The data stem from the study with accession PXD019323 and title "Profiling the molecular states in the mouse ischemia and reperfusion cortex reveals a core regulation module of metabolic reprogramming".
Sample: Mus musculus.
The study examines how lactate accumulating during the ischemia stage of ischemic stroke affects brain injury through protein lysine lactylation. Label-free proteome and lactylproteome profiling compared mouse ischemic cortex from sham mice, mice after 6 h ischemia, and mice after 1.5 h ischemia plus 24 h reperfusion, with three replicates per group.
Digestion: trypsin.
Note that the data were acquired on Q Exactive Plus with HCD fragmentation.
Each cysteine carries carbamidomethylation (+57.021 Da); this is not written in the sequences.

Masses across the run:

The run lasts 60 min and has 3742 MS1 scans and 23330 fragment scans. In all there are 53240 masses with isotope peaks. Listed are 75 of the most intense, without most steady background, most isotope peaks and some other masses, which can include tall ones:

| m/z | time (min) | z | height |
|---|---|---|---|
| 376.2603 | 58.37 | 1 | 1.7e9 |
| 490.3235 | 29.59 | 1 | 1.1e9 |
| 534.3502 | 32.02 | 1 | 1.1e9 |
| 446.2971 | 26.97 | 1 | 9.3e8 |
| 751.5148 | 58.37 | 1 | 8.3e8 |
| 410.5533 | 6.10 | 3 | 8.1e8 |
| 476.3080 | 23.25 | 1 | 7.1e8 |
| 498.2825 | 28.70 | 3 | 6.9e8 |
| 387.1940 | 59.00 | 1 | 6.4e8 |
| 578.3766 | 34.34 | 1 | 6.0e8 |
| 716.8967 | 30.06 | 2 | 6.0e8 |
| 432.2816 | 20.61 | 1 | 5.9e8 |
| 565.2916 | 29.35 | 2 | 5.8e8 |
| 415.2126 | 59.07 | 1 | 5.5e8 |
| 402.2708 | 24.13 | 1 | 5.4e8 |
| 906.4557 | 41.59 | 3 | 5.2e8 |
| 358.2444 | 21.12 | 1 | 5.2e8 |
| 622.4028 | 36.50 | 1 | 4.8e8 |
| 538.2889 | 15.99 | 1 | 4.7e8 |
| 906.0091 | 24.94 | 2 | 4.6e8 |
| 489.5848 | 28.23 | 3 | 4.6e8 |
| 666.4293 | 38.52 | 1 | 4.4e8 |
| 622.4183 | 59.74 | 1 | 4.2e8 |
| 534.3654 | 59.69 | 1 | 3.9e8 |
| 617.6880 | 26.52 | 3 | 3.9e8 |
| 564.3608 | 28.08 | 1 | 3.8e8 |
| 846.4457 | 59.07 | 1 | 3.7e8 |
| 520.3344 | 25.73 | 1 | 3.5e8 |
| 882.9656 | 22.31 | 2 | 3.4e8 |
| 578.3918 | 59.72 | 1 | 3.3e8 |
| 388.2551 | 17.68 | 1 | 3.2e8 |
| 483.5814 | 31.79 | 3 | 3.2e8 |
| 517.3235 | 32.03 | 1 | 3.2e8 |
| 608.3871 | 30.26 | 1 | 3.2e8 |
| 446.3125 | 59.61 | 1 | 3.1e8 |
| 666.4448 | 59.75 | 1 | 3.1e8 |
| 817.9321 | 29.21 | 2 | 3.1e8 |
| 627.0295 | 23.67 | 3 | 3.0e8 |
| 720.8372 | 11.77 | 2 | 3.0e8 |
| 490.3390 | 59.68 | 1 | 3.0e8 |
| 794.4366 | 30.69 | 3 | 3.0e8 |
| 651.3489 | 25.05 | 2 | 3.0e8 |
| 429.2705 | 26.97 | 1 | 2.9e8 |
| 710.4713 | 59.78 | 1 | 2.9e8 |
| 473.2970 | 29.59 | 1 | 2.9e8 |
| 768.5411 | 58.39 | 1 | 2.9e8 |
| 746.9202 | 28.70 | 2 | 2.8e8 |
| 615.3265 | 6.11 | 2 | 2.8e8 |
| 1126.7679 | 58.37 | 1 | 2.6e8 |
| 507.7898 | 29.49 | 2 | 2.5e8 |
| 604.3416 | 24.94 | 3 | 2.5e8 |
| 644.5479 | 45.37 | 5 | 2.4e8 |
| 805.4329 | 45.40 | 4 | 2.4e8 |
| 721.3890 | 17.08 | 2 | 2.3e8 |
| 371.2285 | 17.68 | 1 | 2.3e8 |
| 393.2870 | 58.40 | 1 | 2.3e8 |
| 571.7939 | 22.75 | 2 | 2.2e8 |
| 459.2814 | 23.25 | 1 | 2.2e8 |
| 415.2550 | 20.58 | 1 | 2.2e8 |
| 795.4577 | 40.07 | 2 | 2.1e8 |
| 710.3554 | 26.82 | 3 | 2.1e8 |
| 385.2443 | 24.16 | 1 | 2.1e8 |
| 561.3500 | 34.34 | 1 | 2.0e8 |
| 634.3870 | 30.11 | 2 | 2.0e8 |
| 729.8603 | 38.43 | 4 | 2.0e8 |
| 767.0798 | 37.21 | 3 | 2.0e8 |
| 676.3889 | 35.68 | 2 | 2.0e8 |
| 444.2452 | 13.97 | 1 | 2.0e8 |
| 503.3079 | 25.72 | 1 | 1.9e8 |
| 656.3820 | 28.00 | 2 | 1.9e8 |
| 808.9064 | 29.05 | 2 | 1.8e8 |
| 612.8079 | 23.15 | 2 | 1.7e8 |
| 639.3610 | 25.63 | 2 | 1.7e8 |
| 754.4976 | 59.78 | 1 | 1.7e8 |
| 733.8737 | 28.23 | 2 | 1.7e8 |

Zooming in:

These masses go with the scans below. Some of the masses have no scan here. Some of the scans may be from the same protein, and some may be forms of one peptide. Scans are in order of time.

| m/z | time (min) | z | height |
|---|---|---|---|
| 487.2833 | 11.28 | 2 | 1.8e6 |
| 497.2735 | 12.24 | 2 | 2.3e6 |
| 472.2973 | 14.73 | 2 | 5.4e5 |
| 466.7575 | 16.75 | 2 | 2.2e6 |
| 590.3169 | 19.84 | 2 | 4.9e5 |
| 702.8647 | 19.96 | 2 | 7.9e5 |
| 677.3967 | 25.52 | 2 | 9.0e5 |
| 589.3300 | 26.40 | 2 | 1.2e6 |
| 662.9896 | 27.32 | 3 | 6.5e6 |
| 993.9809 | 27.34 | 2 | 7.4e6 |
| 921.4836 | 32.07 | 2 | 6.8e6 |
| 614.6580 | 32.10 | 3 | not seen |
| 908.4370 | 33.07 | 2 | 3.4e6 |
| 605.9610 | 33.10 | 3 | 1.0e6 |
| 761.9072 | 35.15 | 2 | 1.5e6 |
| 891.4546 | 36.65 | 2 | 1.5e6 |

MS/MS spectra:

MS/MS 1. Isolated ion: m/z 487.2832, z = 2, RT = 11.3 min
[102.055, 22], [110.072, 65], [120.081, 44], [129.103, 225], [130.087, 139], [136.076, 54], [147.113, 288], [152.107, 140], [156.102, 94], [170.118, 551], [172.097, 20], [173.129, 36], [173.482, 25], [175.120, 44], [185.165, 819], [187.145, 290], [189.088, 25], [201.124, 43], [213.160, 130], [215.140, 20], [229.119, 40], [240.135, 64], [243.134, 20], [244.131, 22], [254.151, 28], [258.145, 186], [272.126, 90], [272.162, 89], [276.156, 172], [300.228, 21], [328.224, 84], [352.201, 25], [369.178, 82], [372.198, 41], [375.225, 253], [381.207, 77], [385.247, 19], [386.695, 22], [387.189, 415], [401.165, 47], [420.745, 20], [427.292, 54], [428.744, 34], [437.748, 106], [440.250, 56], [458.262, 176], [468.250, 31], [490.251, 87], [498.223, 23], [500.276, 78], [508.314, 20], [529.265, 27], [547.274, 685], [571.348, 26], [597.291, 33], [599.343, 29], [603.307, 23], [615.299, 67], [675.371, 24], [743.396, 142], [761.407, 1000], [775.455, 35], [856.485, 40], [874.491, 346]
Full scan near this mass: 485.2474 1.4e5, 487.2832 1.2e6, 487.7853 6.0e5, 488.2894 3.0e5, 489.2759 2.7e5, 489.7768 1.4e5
Best match: VLK(+86.04)GDVEK
Posterior probability: 90%
Assignments: 102.055 [E immonium], 129.103 [y1-H2O], 130.087 [y1-NH3], 147.113 [y1], 185.165 [a2], 201.124 [int VE-CO], 213.160 [b2], 229.119 [int VE], 258.145 [y2-H2O], 272.126 [int GDV], 272.162 [int K(+86.04)G], 276.156 [y2], 300.228 [int LK(+86.04)-CO], 328.224 [int LK(+86.04)], 372.198 [y6-H2O++], 375.225 [y3], 381.207 [y6++], 385.247 [int LK(+86.04)G], 387.189 [int K(+86.04)GD], 401.165 [int GDVE], 427.292 [b3], 428.744 [y7-H2O++], 437.748 [y7++], 490.251 [y4], 500.276 [int LK(+86.04)GD], 529.265 [y5-H2O], 547.274 [y5], 571.348 [a5], 599.343 [b5], 743.396 [y6-H2O], 761.407 [y6], 856.485 [y7-H2O], 874.491 [y7]

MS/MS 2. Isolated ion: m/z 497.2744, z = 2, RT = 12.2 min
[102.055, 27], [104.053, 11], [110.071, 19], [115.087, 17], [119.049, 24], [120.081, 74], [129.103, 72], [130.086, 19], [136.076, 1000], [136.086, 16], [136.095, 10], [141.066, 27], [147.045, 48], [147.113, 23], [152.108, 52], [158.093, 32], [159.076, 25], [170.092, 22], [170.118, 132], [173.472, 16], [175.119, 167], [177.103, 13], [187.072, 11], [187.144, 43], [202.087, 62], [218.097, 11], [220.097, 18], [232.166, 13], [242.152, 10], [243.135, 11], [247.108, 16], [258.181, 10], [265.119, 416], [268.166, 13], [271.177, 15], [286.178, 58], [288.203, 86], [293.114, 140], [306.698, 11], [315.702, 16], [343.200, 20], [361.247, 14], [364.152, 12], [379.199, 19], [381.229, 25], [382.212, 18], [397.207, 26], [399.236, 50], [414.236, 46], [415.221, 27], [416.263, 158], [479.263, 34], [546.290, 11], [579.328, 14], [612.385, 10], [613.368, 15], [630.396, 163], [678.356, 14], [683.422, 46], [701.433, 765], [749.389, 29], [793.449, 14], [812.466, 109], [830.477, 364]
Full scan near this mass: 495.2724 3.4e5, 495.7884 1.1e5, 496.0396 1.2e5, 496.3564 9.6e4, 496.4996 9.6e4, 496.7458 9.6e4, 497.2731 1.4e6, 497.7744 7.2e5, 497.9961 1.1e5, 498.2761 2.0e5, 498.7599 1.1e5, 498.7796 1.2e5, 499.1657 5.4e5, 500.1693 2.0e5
Best match: YEAK(+86.04)QLR
Posterior probability: 90%
Assignments: 102.055 [E immonium], 136.076 [Y immonium], 158.093 [y1-NH3], 175.119 [y1], 242.152 [int QL], 258.181 [int AK(+86.04)-CO], 265.119 [a2], 271.177 [y2-NH3], 286.178 [int AK(+86.04)], 288.203 [y2], 293.114 [b2], 315.702 [y4++], 343.200 [int K(+86.04)Q], 364.152 [b3], 397.207 [int EAK(+86.04)-H2O], 399.236 [y3-NH3], 414.236 [int AK(+86.04)Q], 415.221 [int EAK(+86.04)], 416.263 [y3], 612.385 [y4-H2O], 613.368 [y4-NH3], 630.396 [y4], 701.433 [y5], 812.466 [y6-H2O], 830.477 [y6]

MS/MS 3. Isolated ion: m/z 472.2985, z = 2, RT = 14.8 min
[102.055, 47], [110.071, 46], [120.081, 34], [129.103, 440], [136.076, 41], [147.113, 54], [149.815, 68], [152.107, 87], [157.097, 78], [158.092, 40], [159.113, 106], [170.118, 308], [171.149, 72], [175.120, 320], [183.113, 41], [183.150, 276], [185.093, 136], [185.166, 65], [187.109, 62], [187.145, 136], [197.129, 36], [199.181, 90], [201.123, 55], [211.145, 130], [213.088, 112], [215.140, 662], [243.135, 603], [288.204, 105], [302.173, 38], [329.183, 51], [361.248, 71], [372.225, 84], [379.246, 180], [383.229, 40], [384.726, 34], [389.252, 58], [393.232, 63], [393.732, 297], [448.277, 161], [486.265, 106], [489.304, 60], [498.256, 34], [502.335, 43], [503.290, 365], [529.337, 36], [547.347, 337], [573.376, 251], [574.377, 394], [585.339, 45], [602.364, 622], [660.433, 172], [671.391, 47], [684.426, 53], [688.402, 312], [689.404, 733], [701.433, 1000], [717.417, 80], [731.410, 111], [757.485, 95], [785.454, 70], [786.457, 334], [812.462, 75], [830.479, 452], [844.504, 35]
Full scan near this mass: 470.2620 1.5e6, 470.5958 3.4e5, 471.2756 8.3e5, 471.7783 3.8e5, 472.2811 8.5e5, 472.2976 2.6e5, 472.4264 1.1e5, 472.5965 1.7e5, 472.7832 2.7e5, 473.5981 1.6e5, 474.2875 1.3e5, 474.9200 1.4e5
Best match: VSPIVSK(+86.04)K
Posterior probability: 40%
Alternatives: none of these (60%)
Assignments: 129.103 [y1-H2O], 147.113 [y1], 159.113 [a2], 187.109 [b2], 361.248 [y2], 379.246 [y6++], 448.277 [y3], 529.337 [y4-H2O], 547.347 [y4], 660.433 [y5], 757.485 [y6]

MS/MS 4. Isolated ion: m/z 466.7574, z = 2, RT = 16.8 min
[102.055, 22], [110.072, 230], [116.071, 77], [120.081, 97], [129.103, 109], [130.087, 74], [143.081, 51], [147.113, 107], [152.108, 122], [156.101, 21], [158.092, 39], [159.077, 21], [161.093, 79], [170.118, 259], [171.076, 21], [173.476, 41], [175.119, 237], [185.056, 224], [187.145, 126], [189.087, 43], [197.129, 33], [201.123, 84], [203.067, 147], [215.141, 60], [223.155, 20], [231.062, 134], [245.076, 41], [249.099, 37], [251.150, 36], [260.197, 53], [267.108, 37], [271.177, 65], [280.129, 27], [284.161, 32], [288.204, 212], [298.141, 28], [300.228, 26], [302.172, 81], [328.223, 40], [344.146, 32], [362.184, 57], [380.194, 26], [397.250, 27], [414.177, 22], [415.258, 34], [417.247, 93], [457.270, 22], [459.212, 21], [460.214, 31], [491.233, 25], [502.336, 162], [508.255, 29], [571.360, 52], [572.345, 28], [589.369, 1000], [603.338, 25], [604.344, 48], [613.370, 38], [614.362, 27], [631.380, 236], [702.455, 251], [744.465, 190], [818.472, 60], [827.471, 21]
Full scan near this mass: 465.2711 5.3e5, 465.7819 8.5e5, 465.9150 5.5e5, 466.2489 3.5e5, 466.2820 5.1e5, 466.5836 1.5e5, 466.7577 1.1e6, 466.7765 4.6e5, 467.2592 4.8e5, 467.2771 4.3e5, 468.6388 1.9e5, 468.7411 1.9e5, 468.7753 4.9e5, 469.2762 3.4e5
Best match: DDISK(+86.04)LR
Posterior probability: 90%
Assignments: 158.092 [y1-NH3], 175.119 [y1], 201.123 [int IS], 203.067 [a2], 231.062 [b2], 271.177 [y2-NH3], 284.161 [int SK(+86.04)-H2O], 288.204 [y2], 300.228 [int K(+86.04)L-CO], 302.172 [int SK(+86.04)], 328.223 [int K(+86.04)L], 344.146 [b3], 415.258 [int ISK(+86.04)], 502.336 [y3], 571.360 [y4-H2O], 572.345 [y4-NH3], 589.369 [y4], 702.455 [y5]

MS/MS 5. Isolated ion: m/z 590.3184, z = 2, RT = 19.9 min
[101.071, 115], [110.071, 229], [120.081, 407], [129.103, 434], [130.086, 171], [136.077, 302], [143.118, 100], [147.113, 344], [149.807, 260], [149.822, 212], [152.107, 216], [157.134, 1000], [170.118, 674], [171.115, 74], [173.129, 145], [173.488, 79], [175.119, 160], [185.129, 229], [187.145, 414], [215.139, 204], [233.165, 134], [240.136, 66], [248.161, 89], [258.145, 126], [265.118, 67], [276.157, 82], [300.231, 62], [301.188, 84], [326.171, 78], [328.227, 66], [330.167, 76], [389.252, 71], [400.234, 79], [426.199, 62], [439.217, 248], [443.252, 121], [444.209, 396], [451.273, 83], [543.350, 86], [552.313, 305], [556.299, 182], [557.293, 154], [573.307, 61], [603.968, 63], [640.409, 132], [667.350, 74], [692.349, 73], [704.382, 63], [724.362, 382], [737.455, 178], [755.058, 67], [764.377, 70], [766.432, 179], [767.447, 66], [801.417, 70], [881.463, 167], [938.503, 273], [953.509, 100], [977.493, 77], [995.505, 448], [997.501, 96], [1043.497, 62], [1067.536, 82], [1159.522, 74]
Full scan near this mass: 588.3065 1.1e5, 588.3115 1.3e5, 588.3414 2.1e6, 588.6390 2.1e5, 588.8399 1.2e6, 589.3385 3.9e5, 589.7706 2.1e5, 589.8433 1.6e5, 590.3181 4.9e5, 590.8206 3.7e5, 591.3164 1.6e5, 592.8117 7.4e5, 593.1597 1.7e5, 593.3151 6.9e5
Best match: ALNDK(+86.04)LYEK
Posterior probability: 90%
Assignments: 129.103 [y1-H2O], 130.086 [y1-NH3], 136.077 [Y immonium], 147.113 [y1], 157.134 [a2], 185.129 [b2], 258.145 [y2-H2O], 276.157 [y2], 439.217 [y3], 443.252 [int DK(+86.04)L], 444.209 [int NDK(+86.04)], 552.313 [y4], 557.293 [int LNDK(+86.04)], 766.432 [y5], 881.463 [y6], 977.493 [y7-H2O], 995.505 [y7]

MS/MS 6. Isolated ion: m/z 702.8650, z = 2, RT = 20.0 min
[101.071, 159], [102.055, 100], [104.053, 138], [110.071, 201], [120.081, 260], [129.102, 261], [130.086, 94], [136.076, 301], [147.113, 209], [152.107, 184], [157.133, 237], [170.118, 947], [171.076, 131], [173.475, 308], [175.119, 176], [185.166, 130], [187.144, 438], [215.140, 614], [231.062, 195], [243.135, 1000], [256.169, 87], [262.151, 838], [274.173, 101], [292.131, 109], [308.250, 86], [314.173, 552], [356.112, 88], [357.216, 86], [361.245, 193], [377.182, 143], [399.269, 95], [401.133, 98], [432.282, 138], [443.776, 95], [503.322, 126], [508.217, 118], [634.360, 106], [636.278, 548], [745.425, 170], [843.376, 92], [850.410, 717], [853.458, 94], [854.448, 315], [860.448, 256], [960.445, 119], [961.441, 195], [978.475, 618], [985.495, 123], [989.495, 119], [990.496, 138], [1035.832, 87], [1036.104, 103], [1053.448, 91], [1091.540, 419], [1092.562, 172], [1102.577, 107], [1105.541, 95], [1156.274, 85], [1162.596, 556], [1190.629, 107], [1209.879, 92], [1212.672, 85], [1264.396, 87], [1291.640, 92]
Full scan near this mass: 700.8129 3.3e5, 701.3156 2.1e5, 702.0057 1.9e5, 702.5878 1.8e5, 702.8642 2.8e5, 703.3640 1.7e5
Best match: LEALQK(+86.04)QMDSR
Posterior probability: 90%
Assignments: 101.071 [Q immonium], 102.055 [E immonium], 104.053 [M immonium], 175.119 [y1], 215.140 [a2], 243.135 [b2], 262.151 [y2], 314.173 [b3], 377.182 [y3], 508.217 [y4], 636.278 [y5], 850.410 [y6], 960.445 [y7-H2O], 961.441 [y7-NH3], 978.475 [y7], 1091.540 [y8], 1162.596 [y9], 1291.640 [y10]

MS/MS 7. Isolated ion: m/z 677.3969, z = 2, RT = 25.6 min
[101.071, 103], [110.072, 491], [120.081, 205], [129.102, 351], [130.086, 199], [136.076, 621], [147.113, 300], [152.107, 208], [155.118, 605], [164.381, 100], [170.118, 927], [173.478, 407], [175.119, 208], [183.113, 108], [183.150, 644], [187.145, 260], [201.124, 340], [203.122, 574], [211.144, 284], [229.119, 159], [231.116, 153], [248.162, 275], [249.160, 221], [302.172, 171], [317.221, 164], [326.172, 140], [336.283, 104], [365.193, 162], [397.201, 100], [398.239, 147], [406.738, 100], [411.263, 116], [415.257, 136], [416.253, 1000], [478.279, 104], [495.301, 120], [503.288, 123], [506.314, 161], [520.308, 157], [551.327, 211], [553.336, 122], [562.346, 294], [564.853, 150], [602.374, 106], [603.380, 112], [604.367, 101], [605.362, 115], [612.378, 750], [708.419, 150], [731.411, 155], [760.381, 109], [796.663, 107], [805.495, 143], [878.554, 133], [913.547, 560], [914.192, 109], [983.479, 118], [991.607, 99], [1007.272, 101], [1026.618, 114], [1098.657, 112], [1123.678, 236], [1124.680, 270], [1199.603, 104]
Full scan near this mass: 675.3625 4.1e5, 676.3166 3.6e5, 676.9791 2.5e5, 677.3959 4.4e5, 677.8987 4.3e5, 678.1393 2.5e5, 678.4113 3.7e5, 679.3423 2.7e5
Best match: VMPLSK(+86.04)PVPATK
Posterior probability: 90%
Assignments: 129.102 [y1-H2O], 130.086 [y1-NH3], 147.113 [y1], 203.122 [a2], 231.116 [b2], 248.162 [y2], 302.172 [y3-NH3], 398.239 [y4-H2O], 411.263 [int K(+86.04)PV], 415.257 [int LSK(+86.04)], 416.253 [y4], 553.336 [y10-H2O++], 562.346 [y10++], 612.378 [y6], 913.547 [y8], 1026.618 [y9], 1123.678 [y10], 1124.680 [y10 isotope]

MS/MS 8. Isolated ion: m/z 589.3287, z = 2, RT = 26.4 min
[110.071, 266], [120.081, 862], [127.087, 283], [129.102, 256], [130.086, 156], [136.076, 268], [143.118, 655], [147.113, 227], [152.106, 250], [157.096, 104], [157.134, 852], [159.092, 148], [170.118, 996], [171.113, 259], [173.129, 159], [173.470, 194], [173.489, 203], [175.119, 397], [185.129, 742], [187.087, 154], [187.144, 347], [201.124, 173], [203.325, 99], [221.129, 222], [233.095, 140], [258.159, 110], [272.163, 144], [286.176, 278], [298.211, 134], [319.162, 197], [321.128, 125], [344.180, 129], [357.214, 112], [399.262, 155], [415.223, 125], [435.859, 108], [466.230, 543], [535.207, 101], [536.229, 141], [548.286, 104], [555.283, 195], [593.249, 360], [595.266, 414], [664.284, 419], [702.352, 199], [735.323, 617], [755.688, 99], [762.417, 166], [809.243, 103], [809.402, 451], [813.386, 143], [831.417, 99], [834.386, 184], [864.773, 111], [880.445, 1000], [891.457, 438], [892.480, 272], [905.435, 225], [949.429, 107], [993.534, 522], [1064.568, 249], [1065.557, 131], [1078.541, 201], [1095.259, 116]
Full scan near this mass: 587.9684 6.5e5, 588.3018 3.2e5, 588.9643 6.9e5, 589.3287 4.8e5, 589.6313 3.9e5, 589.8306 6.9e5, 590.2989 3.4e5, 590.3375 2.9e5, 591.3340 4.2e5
Best match: LAIAK(+86.04)EFGDK
Posterior probability: 90%
Assignments: 120.081 [F immonium], 129.102 [y1-H2O], 130.086 [y1-NH3], 147.113 [y1], 157.134 [a2], 185.129 [b2], 298.211 [b3], 319.162 [y3], 399.262 [int IAK(+86.04)], 466.230 [y4], 595.266 [y5], 809.402 [y6], 880.445 [y7], 993.534 [y8], 1064.568 [y9]

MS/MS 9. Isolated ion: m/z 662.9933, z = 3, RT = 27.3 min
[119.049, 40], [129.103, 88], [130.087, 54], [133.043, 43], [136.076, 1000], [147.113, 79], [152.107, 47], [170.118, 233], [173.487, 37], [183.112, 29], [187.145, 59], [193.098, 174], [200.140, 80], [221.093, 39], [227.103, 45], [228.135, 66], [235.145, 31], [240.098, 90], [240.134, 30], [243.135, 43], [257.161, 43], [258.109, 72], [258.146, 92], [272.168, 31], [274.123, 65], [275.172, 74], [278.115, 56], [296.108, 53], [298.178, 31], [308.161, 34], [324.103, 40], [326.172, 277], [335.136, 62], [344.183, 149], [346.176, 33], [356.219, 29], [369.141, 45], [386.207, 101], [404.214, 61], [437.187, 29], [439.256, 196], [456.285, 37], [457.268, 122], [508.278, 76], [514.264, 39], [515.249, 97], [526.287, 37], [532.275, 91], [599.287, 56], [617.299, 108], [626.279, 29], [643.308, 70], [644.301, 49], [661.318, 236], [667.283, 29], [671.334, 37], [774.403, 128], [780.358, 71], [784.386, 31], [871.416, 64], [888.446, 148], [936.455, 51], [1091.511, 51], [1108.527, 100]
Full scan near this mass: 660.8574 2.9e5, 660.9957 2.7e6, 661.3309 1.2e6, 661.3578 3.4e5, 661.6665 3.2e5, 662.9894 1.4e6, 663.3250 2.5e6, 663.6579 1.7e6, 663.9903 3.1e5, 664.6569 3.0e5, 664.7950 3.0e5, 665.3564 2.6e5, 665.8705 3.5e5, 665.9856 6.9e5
Best match: EK(+86.04)LCYVGYNIEQEQK
Posterior probability: 90%
Assignments: 129.103 [y1-H2O], 130.087 [y1-NH3], 133.043 [C(cam) immonium], 136.076 [Y immonium], 147.113 [y1], 193.098 [int GY-CO], 200.140 [int NI-CO], 221.093 [int GY], 228.135 [int NI], 240.098 [int EQ-H2O], 243.135 [int IE], 257.161 [y2-H2O], 258.109 [int EQ], 258.146 [y2-NH3], 274.123 [int LC], 275.172 [y2], 278.115 [int YN], 296.108 [int CY-CO], 324.103 [int CY], 326.172 [b2-H2O], 335.136 [int GYN], 344.183 [b2], 386.207 [y3-H2O], 404.214 [y3], 437.187 [int LCY], 439.256 [b3-H2O], 457.268 [b3], 514.264 [y4-H2O], 515.249 [y4-NH3], 532.275 [y4], 599.287 [b4-H2O], 617.299 [b4], 643.308 [y5-H2O], 661.318 [y5], 774.403 [y6], 780.358 [b5], 871.416 [y7-NH3], 888.446 [y7], 936.455 [b7], 1091.511 [y9-NH3], 1108.527 [y9]

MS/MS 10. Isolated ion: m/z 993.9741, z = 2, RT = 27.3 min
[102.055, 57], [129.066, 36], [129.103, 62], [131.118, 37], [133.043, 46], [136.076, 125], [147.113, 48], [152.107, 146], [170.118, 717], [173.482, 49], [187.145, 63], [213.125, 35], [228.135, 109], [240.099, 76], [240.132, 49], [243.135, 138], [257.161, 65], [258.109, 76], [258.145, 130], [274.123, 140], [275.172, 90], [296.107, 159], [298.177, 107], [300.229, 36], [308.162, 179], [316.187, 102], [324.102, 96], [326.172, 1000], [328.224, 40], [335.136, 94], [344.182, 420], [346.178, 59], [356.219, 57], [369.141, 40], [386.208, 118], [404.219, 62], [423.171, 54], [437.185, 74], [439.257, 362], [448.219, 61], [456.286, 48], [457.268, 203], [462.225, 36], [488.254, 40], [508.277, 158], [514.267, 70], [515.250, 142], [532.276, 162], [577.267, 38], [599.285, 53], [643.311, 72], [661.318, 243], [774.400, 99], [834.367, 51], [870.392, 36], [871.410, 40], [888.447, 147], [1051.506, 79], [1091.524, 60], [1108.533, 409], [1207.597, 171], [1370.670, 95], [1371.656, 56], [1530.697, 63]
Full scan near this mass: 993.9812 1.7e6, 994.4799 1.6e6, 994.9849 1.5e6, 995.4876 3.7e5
The same neutral mass as scan 9, in a different charge state and at about the same time. Recurring here: that scan's y1, y2, y3, y4, y5, y6, y7 and y9.
Best match: EK(+86.04)LCYVGYNIEQEQK
Posterior probability: 90%
Assignments: 102.055 [a1], 129.103 [y1-H2O], 133.043 [C(cam) immonium], 136.076 [Y immonium], 147.113 [y1], 228.135 [int NI], 240.099 [int EQ-H2O], 243.135 [int IE], 257.161 [y2-H2O], 258.109 [int EQ], 258.145 [y2-NH3], 274.123 [int LC], 275.172 [y2], 296.107 [int CY-CO], 300.229 [int K(+86.04)L-CO], 316.187 [a2], 324.102 [int CY], 326.172 [b2-H2O], 328.224 [int K(+86.04)L], 335.136 [int GYN], 344.182 [b2], 386.208 [y3-H2O], 404.219 [y3], 423.171 [int CYV], 437.185 [int LCY], 439.257 [b3-H2O], 448.219 [int GYNI], 457.268 [b3], 488.254 [int K(+86.04)LC], 514.267 [y4-H2O], 515.250 [y4-NH3], 532.276 [y4], 599.285 [b4-H2O], 643.311 [y5-H2O], 661.318 [y5], 774.400 [y6], 871.410 [y7-NH3], 888.447 [y7], 1051.506 [y8], 1108.533 [y9], 1207.597 [y10], 1370.670 [y11], 1530.697 [y12]

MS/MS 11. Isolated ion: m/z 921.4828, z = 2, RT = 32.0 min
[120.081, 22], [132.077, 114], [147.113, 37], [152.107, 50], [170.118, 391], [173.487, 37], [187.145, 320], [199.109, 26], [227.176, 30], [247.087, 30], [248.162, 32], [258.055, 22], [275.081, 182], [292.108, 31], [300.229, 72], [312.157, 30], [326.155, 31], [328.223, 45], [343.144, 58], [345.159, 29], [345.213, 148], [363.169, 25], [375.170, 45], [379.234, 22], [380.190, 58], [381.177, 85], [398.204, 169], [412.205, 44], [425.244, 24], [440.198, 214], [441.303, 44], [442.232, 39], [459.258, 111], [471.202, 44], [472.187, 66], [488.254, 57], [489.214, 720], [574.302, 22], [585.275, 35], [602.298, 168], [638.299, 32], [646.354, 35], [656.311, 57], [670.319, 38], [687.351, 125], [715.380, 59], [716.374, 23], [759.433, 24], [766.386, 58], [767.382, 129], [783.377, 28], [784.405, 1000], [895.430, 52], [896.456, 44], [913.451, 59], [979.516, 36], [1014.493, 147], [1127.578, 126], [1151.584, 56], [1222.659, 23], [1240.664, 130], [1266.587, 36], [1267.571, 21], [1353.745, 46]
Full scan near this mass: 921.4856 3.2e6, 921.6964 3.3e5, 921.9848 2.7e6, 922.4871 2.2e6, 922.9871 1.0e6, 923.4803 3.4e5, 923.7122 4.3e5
Best match: NCK(+86.04)ILLTEPPMNPTK
Posterior probability: 90%
Assignments: 147.113 [y1], 199.109 [int PT], 227.176 [int IL], 247.087 [a2], 248.162 [y2], 258.055 [b2-NH3], 275.081 [b2], 300.229 [int K(+86.04)I-CO], 326.155 [int PPM], 328.223 [int K(+86.04)I], 343.144 [int PMN], 345.213 [y3], 375.170 [int CK(+86.04)], 440.198 [int PPMN], 442.232 [y4-NH3], 459.258 [y4], 471.202 [b3-H2O], 472.187 [b3-NH3], 488.254 [int CK(+86.04)I], 489.214 [b3], 574.302 [a4], 585.275 [b4-NH3], 602.298 [b4], 638.299 [int PPMNPT], 670.319 [y6-NH3], 687.351 [y6], 715.380 [b5], 766.386 [y7-H2O], 767.382 [y7-NH3], 784.405 [y7], 895.430 [y8-H2O], 913.451 [y8], 1014.493 [y9], 1127.578 [y10], 1222.659 [y11-H2O], 1240.664 [y11], 1353.745 [y12]

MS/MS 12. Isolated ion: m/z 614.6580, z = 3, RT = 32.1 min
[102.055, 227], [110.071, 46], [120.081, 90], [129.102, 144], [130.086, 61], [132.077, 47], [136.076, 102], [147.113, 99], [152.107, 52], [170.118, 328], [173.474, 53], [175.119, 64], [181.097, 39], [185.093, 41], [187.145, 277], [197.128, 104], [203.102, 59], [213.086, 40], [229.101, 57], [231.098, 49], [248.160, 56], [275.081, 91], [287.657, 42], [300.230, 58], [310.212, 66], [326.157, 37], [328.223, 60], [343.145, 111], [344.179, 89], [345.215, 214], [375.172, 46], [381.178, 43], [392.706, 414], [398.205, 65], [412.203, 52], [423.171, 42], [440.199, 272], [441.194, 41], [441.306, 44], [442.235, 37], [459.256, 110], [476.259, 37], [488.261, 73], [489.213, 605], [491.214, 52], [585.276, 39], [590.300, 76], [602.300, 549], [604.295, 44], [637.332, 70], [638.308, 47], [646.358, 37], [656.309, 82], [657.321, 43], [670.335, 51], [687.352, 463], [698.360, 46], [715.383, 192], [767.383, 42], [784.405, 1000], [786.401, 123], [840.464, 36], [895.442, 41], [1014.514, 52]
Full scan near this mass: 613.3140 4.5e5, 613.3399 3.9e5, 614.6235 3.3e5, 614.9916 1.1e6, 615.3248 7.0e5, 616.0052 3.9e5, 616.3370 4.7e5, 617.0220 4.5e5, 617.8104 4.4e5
Same neutral mass as scan 11, at another charge and at about the same time. Recurring here: that scan's b4, b5, y1, y2, y3, y4, y6 and y7.
Best match: NCK(+86.04)ILLTEPPMNPTK
Posterior probability: 90%
Assignments: 102.055 [E immonium], 129.102 [y1-H2O], 130.086 [y1-NH3], 147.113 [y1], 203.102 [int TE-CO], 213.086 [int TE-H2O], 229.101 [int PM], 231.098 [int TE], 248.160 [y2], 275.081 [b2], 300.230 [int K(+86.04)I-CO], 328.223 [int K(+86.04)I], 343.145 [int PMN], 344.179 [y6++], 345.215 [y3], 375.172 [int CK(+86.04)], 392.706 [y7++], 440.199 [int PPMN], 441.306 [int K(+86.04)IL], 442.235 [y4-NH3], 459.256 [y4], 489.213 [b3], 585.276 [b4-NH3], 590.300 [y5], 602.300 [b4], 687.352 [y6], 698.360 [b5-NH3], 715.383 [b5], 767.383 [y7-NH3], 784.405 [y7], 895.442 [y8-H2O]

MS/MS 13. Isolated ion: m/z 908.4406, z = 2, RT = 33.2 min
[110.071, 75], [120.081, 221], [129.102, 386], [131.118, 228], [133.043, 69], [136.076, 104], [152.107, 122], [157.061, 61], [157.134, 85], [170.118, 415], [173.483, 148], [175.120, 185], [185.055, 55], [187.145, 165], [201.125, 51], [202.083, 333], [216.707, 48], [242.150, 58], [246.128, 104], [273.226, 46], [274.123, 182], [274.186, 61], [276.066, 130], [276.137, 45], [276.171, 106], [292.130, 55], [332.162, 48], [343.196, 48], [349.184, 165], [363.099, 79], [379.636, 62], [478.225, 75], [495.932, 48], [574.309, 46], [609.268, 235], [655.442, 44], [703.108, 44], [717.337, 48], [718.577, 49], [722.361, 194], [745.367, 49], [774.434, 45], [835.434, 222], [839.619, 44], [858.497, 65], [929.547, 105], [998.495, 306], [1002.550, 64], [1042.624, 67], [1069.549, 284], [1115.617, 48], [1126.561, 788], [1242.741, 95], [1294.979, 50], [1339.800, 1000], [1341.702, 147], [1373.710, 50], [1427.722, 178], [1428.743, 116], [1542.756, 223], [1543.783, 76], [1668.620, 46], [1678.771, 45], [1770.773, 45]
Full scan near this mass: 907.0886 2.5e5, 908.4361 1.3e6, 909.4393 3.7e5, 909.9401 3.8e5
Best match: LCDSK(+86.04)GAYLLMESSR
Posterior probability: 90%
Assignments: 133.043 [C(cam) immonium], 136.076 [Y immonium], 175.120 [y1], 246.128 [a2], 274.123 [b2], 292.130 [int GAY], 332.162 [y3-NH3], 343.196 [int K(+86.04)GA], 349.184 [y3], 363.099 [int CDS], 478.225 [y4], 609.268 [y5], 722.361 [y6], 835.434 [y7], 998.495 [y8], 1069.549 [y9], 1126.561 [y10], 1427.722 [y12], 1542.756 [y13]

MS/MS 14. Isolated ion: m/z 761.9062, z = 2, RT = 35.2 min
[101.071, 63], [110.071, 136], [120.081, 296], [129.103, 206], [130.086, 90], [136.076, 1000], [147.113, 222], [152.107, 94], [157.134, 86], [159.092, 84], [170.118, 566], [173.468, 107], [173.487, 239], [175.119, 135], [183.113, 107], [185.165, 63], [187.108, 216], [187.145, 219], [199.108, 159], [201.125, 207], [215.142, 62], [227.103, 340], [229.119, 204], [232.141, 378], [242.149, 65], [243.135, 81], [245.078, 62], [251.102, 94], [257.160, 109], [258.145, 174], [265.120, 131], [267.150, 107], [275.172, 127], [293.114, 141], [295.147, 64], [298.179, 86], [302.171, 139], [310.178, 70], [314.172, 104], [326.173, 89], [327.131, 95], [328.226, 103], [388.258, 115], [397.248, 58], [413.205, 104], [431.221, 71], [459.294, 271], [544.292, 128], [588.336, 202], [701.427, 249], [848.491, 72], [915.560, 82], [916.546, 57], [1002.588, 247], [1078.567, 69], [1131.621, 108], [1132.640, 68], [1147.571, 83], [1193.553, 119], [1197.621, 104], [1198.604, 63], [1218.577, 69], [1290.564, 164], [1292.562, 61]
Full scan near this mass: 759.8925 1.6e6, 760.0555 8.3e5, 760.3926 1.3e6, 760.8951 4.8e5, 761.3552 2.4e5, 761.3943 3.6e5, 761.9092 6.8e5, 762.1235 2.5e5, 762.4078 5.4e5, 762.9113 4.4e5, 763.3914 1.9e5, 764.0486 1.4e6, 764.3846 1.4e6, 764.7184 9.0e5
Best match: LDYESK(+86.04)LEALQK
Posterior probability: 90%
Assignments: 101.071 [Q immonium], 129.103 [y1-H2O], 130.086 [y1-NH3], 136.076 [Y immonium], 147.113 [y1], 201.125 [a2], 229.119 [b2], 257.160 [y2-H2O], 258.145 [y2-NH3], 275.172 [y2], 314.172 [int LEA], 388.258 [y3], 459.294 [y4], 588.336 [y5], 701.427 [y6], 915.560 [y7], 1002.588 [y8], 1131.621 [y9]

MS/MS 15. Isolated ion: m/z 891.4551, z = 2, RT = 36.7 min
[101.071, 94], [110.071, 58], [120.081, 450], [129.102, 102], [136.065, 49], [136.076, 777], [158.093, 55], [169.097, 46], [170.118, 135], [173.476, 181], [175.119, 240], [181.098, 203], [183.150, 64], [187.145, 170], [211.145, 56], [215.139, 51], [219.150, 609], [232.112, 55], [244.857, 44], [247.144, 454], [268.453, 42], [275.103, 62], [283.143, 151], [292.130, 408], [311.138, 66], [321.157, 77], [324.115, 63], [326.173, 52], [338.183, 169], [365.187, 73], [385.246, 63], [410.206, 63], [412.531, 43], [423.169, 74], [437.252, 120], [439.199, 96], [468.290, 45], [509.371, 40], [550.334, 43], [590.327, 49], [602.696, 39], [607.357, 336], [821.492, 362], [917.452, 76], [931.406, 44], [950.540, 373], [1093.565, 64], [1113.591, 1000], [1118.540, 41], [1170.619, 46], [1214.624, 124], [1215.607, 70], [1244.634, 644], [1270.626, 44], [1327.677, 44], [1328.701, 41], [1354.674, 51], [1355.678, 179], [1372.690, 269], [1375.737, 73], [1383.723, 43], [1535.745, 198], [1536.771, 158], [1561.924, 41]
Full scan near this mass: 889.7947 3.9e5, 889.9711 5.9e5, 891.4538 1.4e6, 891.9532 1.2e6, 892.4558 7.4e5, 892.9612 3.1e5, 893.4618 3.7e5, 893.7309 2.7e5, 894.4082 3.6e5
Best match: VFYQMYEK(+86.04)GLVYR
Posterior probability: 90%
Assignments: 101.071 [Q immonium], 120.081 [F immonium], 136.076 [Y immonium], 158.093 [y1-NH3], 175.119 [y1], 219.150 [a2], 247.144 [b2], 283.143 [int FY-CO], 292.130 [int YQ], 311.138 [int FY], 321.157 [y2-NH3], 338.183 [y2], 385.246 [int K(+86.04)GL], 410.206 [b3], 423.169 [int YQM], 437.252 [y3], 439.199 [int FYQ], 550.334 [y4], 590.327 [y5-NH3], 607.357 [y5], 821.492 [y6], 950.540 [y7], 1113.591 [y8], 1244.634 [y9], 1354.674 [y10-H2O], 1355.678 [y10-NH3], 1372.690 [y10], 1535.745 [y11]

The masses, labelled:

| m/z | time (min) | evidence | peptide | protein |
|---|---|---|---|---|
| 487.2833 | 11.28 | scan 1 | VLK(+86.04)GDVEK | Actr2 |
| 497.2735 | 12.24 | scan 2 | YEAK(+86.04)QLR | Iars2 |
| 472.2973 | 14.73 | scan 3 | VSPIVSK(+86.04)K (only a guess) | Kif1a, if the peptide is right |
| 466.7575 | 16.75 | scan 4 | DDISK(+86.04)LR | Iars2 |
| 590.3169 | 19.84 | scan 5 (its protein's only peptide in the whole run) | ALNDK(+86.04)LYEK | Vac14 (rests on one peptide) |
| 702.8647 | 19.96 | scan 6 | LEALQK(+86.04)QMDSR | Kif1a |
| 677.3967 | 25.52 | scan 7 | VMPLSK(+86.04)PVPATK | Kif1a |
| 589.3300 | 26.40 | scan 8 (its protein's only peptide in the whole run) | LAIAK(+86.04)EFGDK | Gpsm1 (rests on one peptide) |
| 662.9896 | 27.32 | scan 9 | EK(+86.04)LCYVGYNIEQEQK | Actr2 |
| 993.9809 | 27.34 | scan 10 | EK(+86.04)LCYVGYNIEQEQK | Actr2 |
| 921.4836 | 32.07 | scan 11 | NCK(+86.04)ILLTEPPMNPTK | Actr2 |
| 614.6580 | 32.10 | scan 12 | NCK(+86.04)ILLTEPPMNPTK | Actr2 |
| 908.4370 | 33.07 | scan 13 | LCDSK(+86.04)GAYLLMESSR | Mgll |
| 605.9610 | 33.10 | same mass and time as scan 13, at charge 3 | LCDSK(+86.04)GAYLLMESSR | Mgll |
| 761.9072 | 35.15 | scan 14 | LDYESK(+86.04)LEALQK | Kif1a |
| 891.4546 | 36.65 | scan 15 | VFYQMYEK(+86.04)GLVYR | Iars2 |

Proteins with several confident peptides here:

- Scans 1, 9, 10, 11 and 12: 3 peptides of Actin-related protein 2 (Actr2, P61161). These scans cover residues 104-118, 218-232 and 329-336 of its 394 residues.
- Scans 2, 4 and 15: 3 peptides of Isoleucine--tRNA ligase, mitochondrial (Iars2, Q8BIJ6). These scans cover residues 219-238 and 721-727 of its 1012 residues.
- Scans 6, 7 and 14: 3 peptides of Kinesin-like protein KIF1A (Kif1a, P33173). These scans cover residues 665-681 and 1105-1116 of its 1695 residues. Scan 3 may belong here too.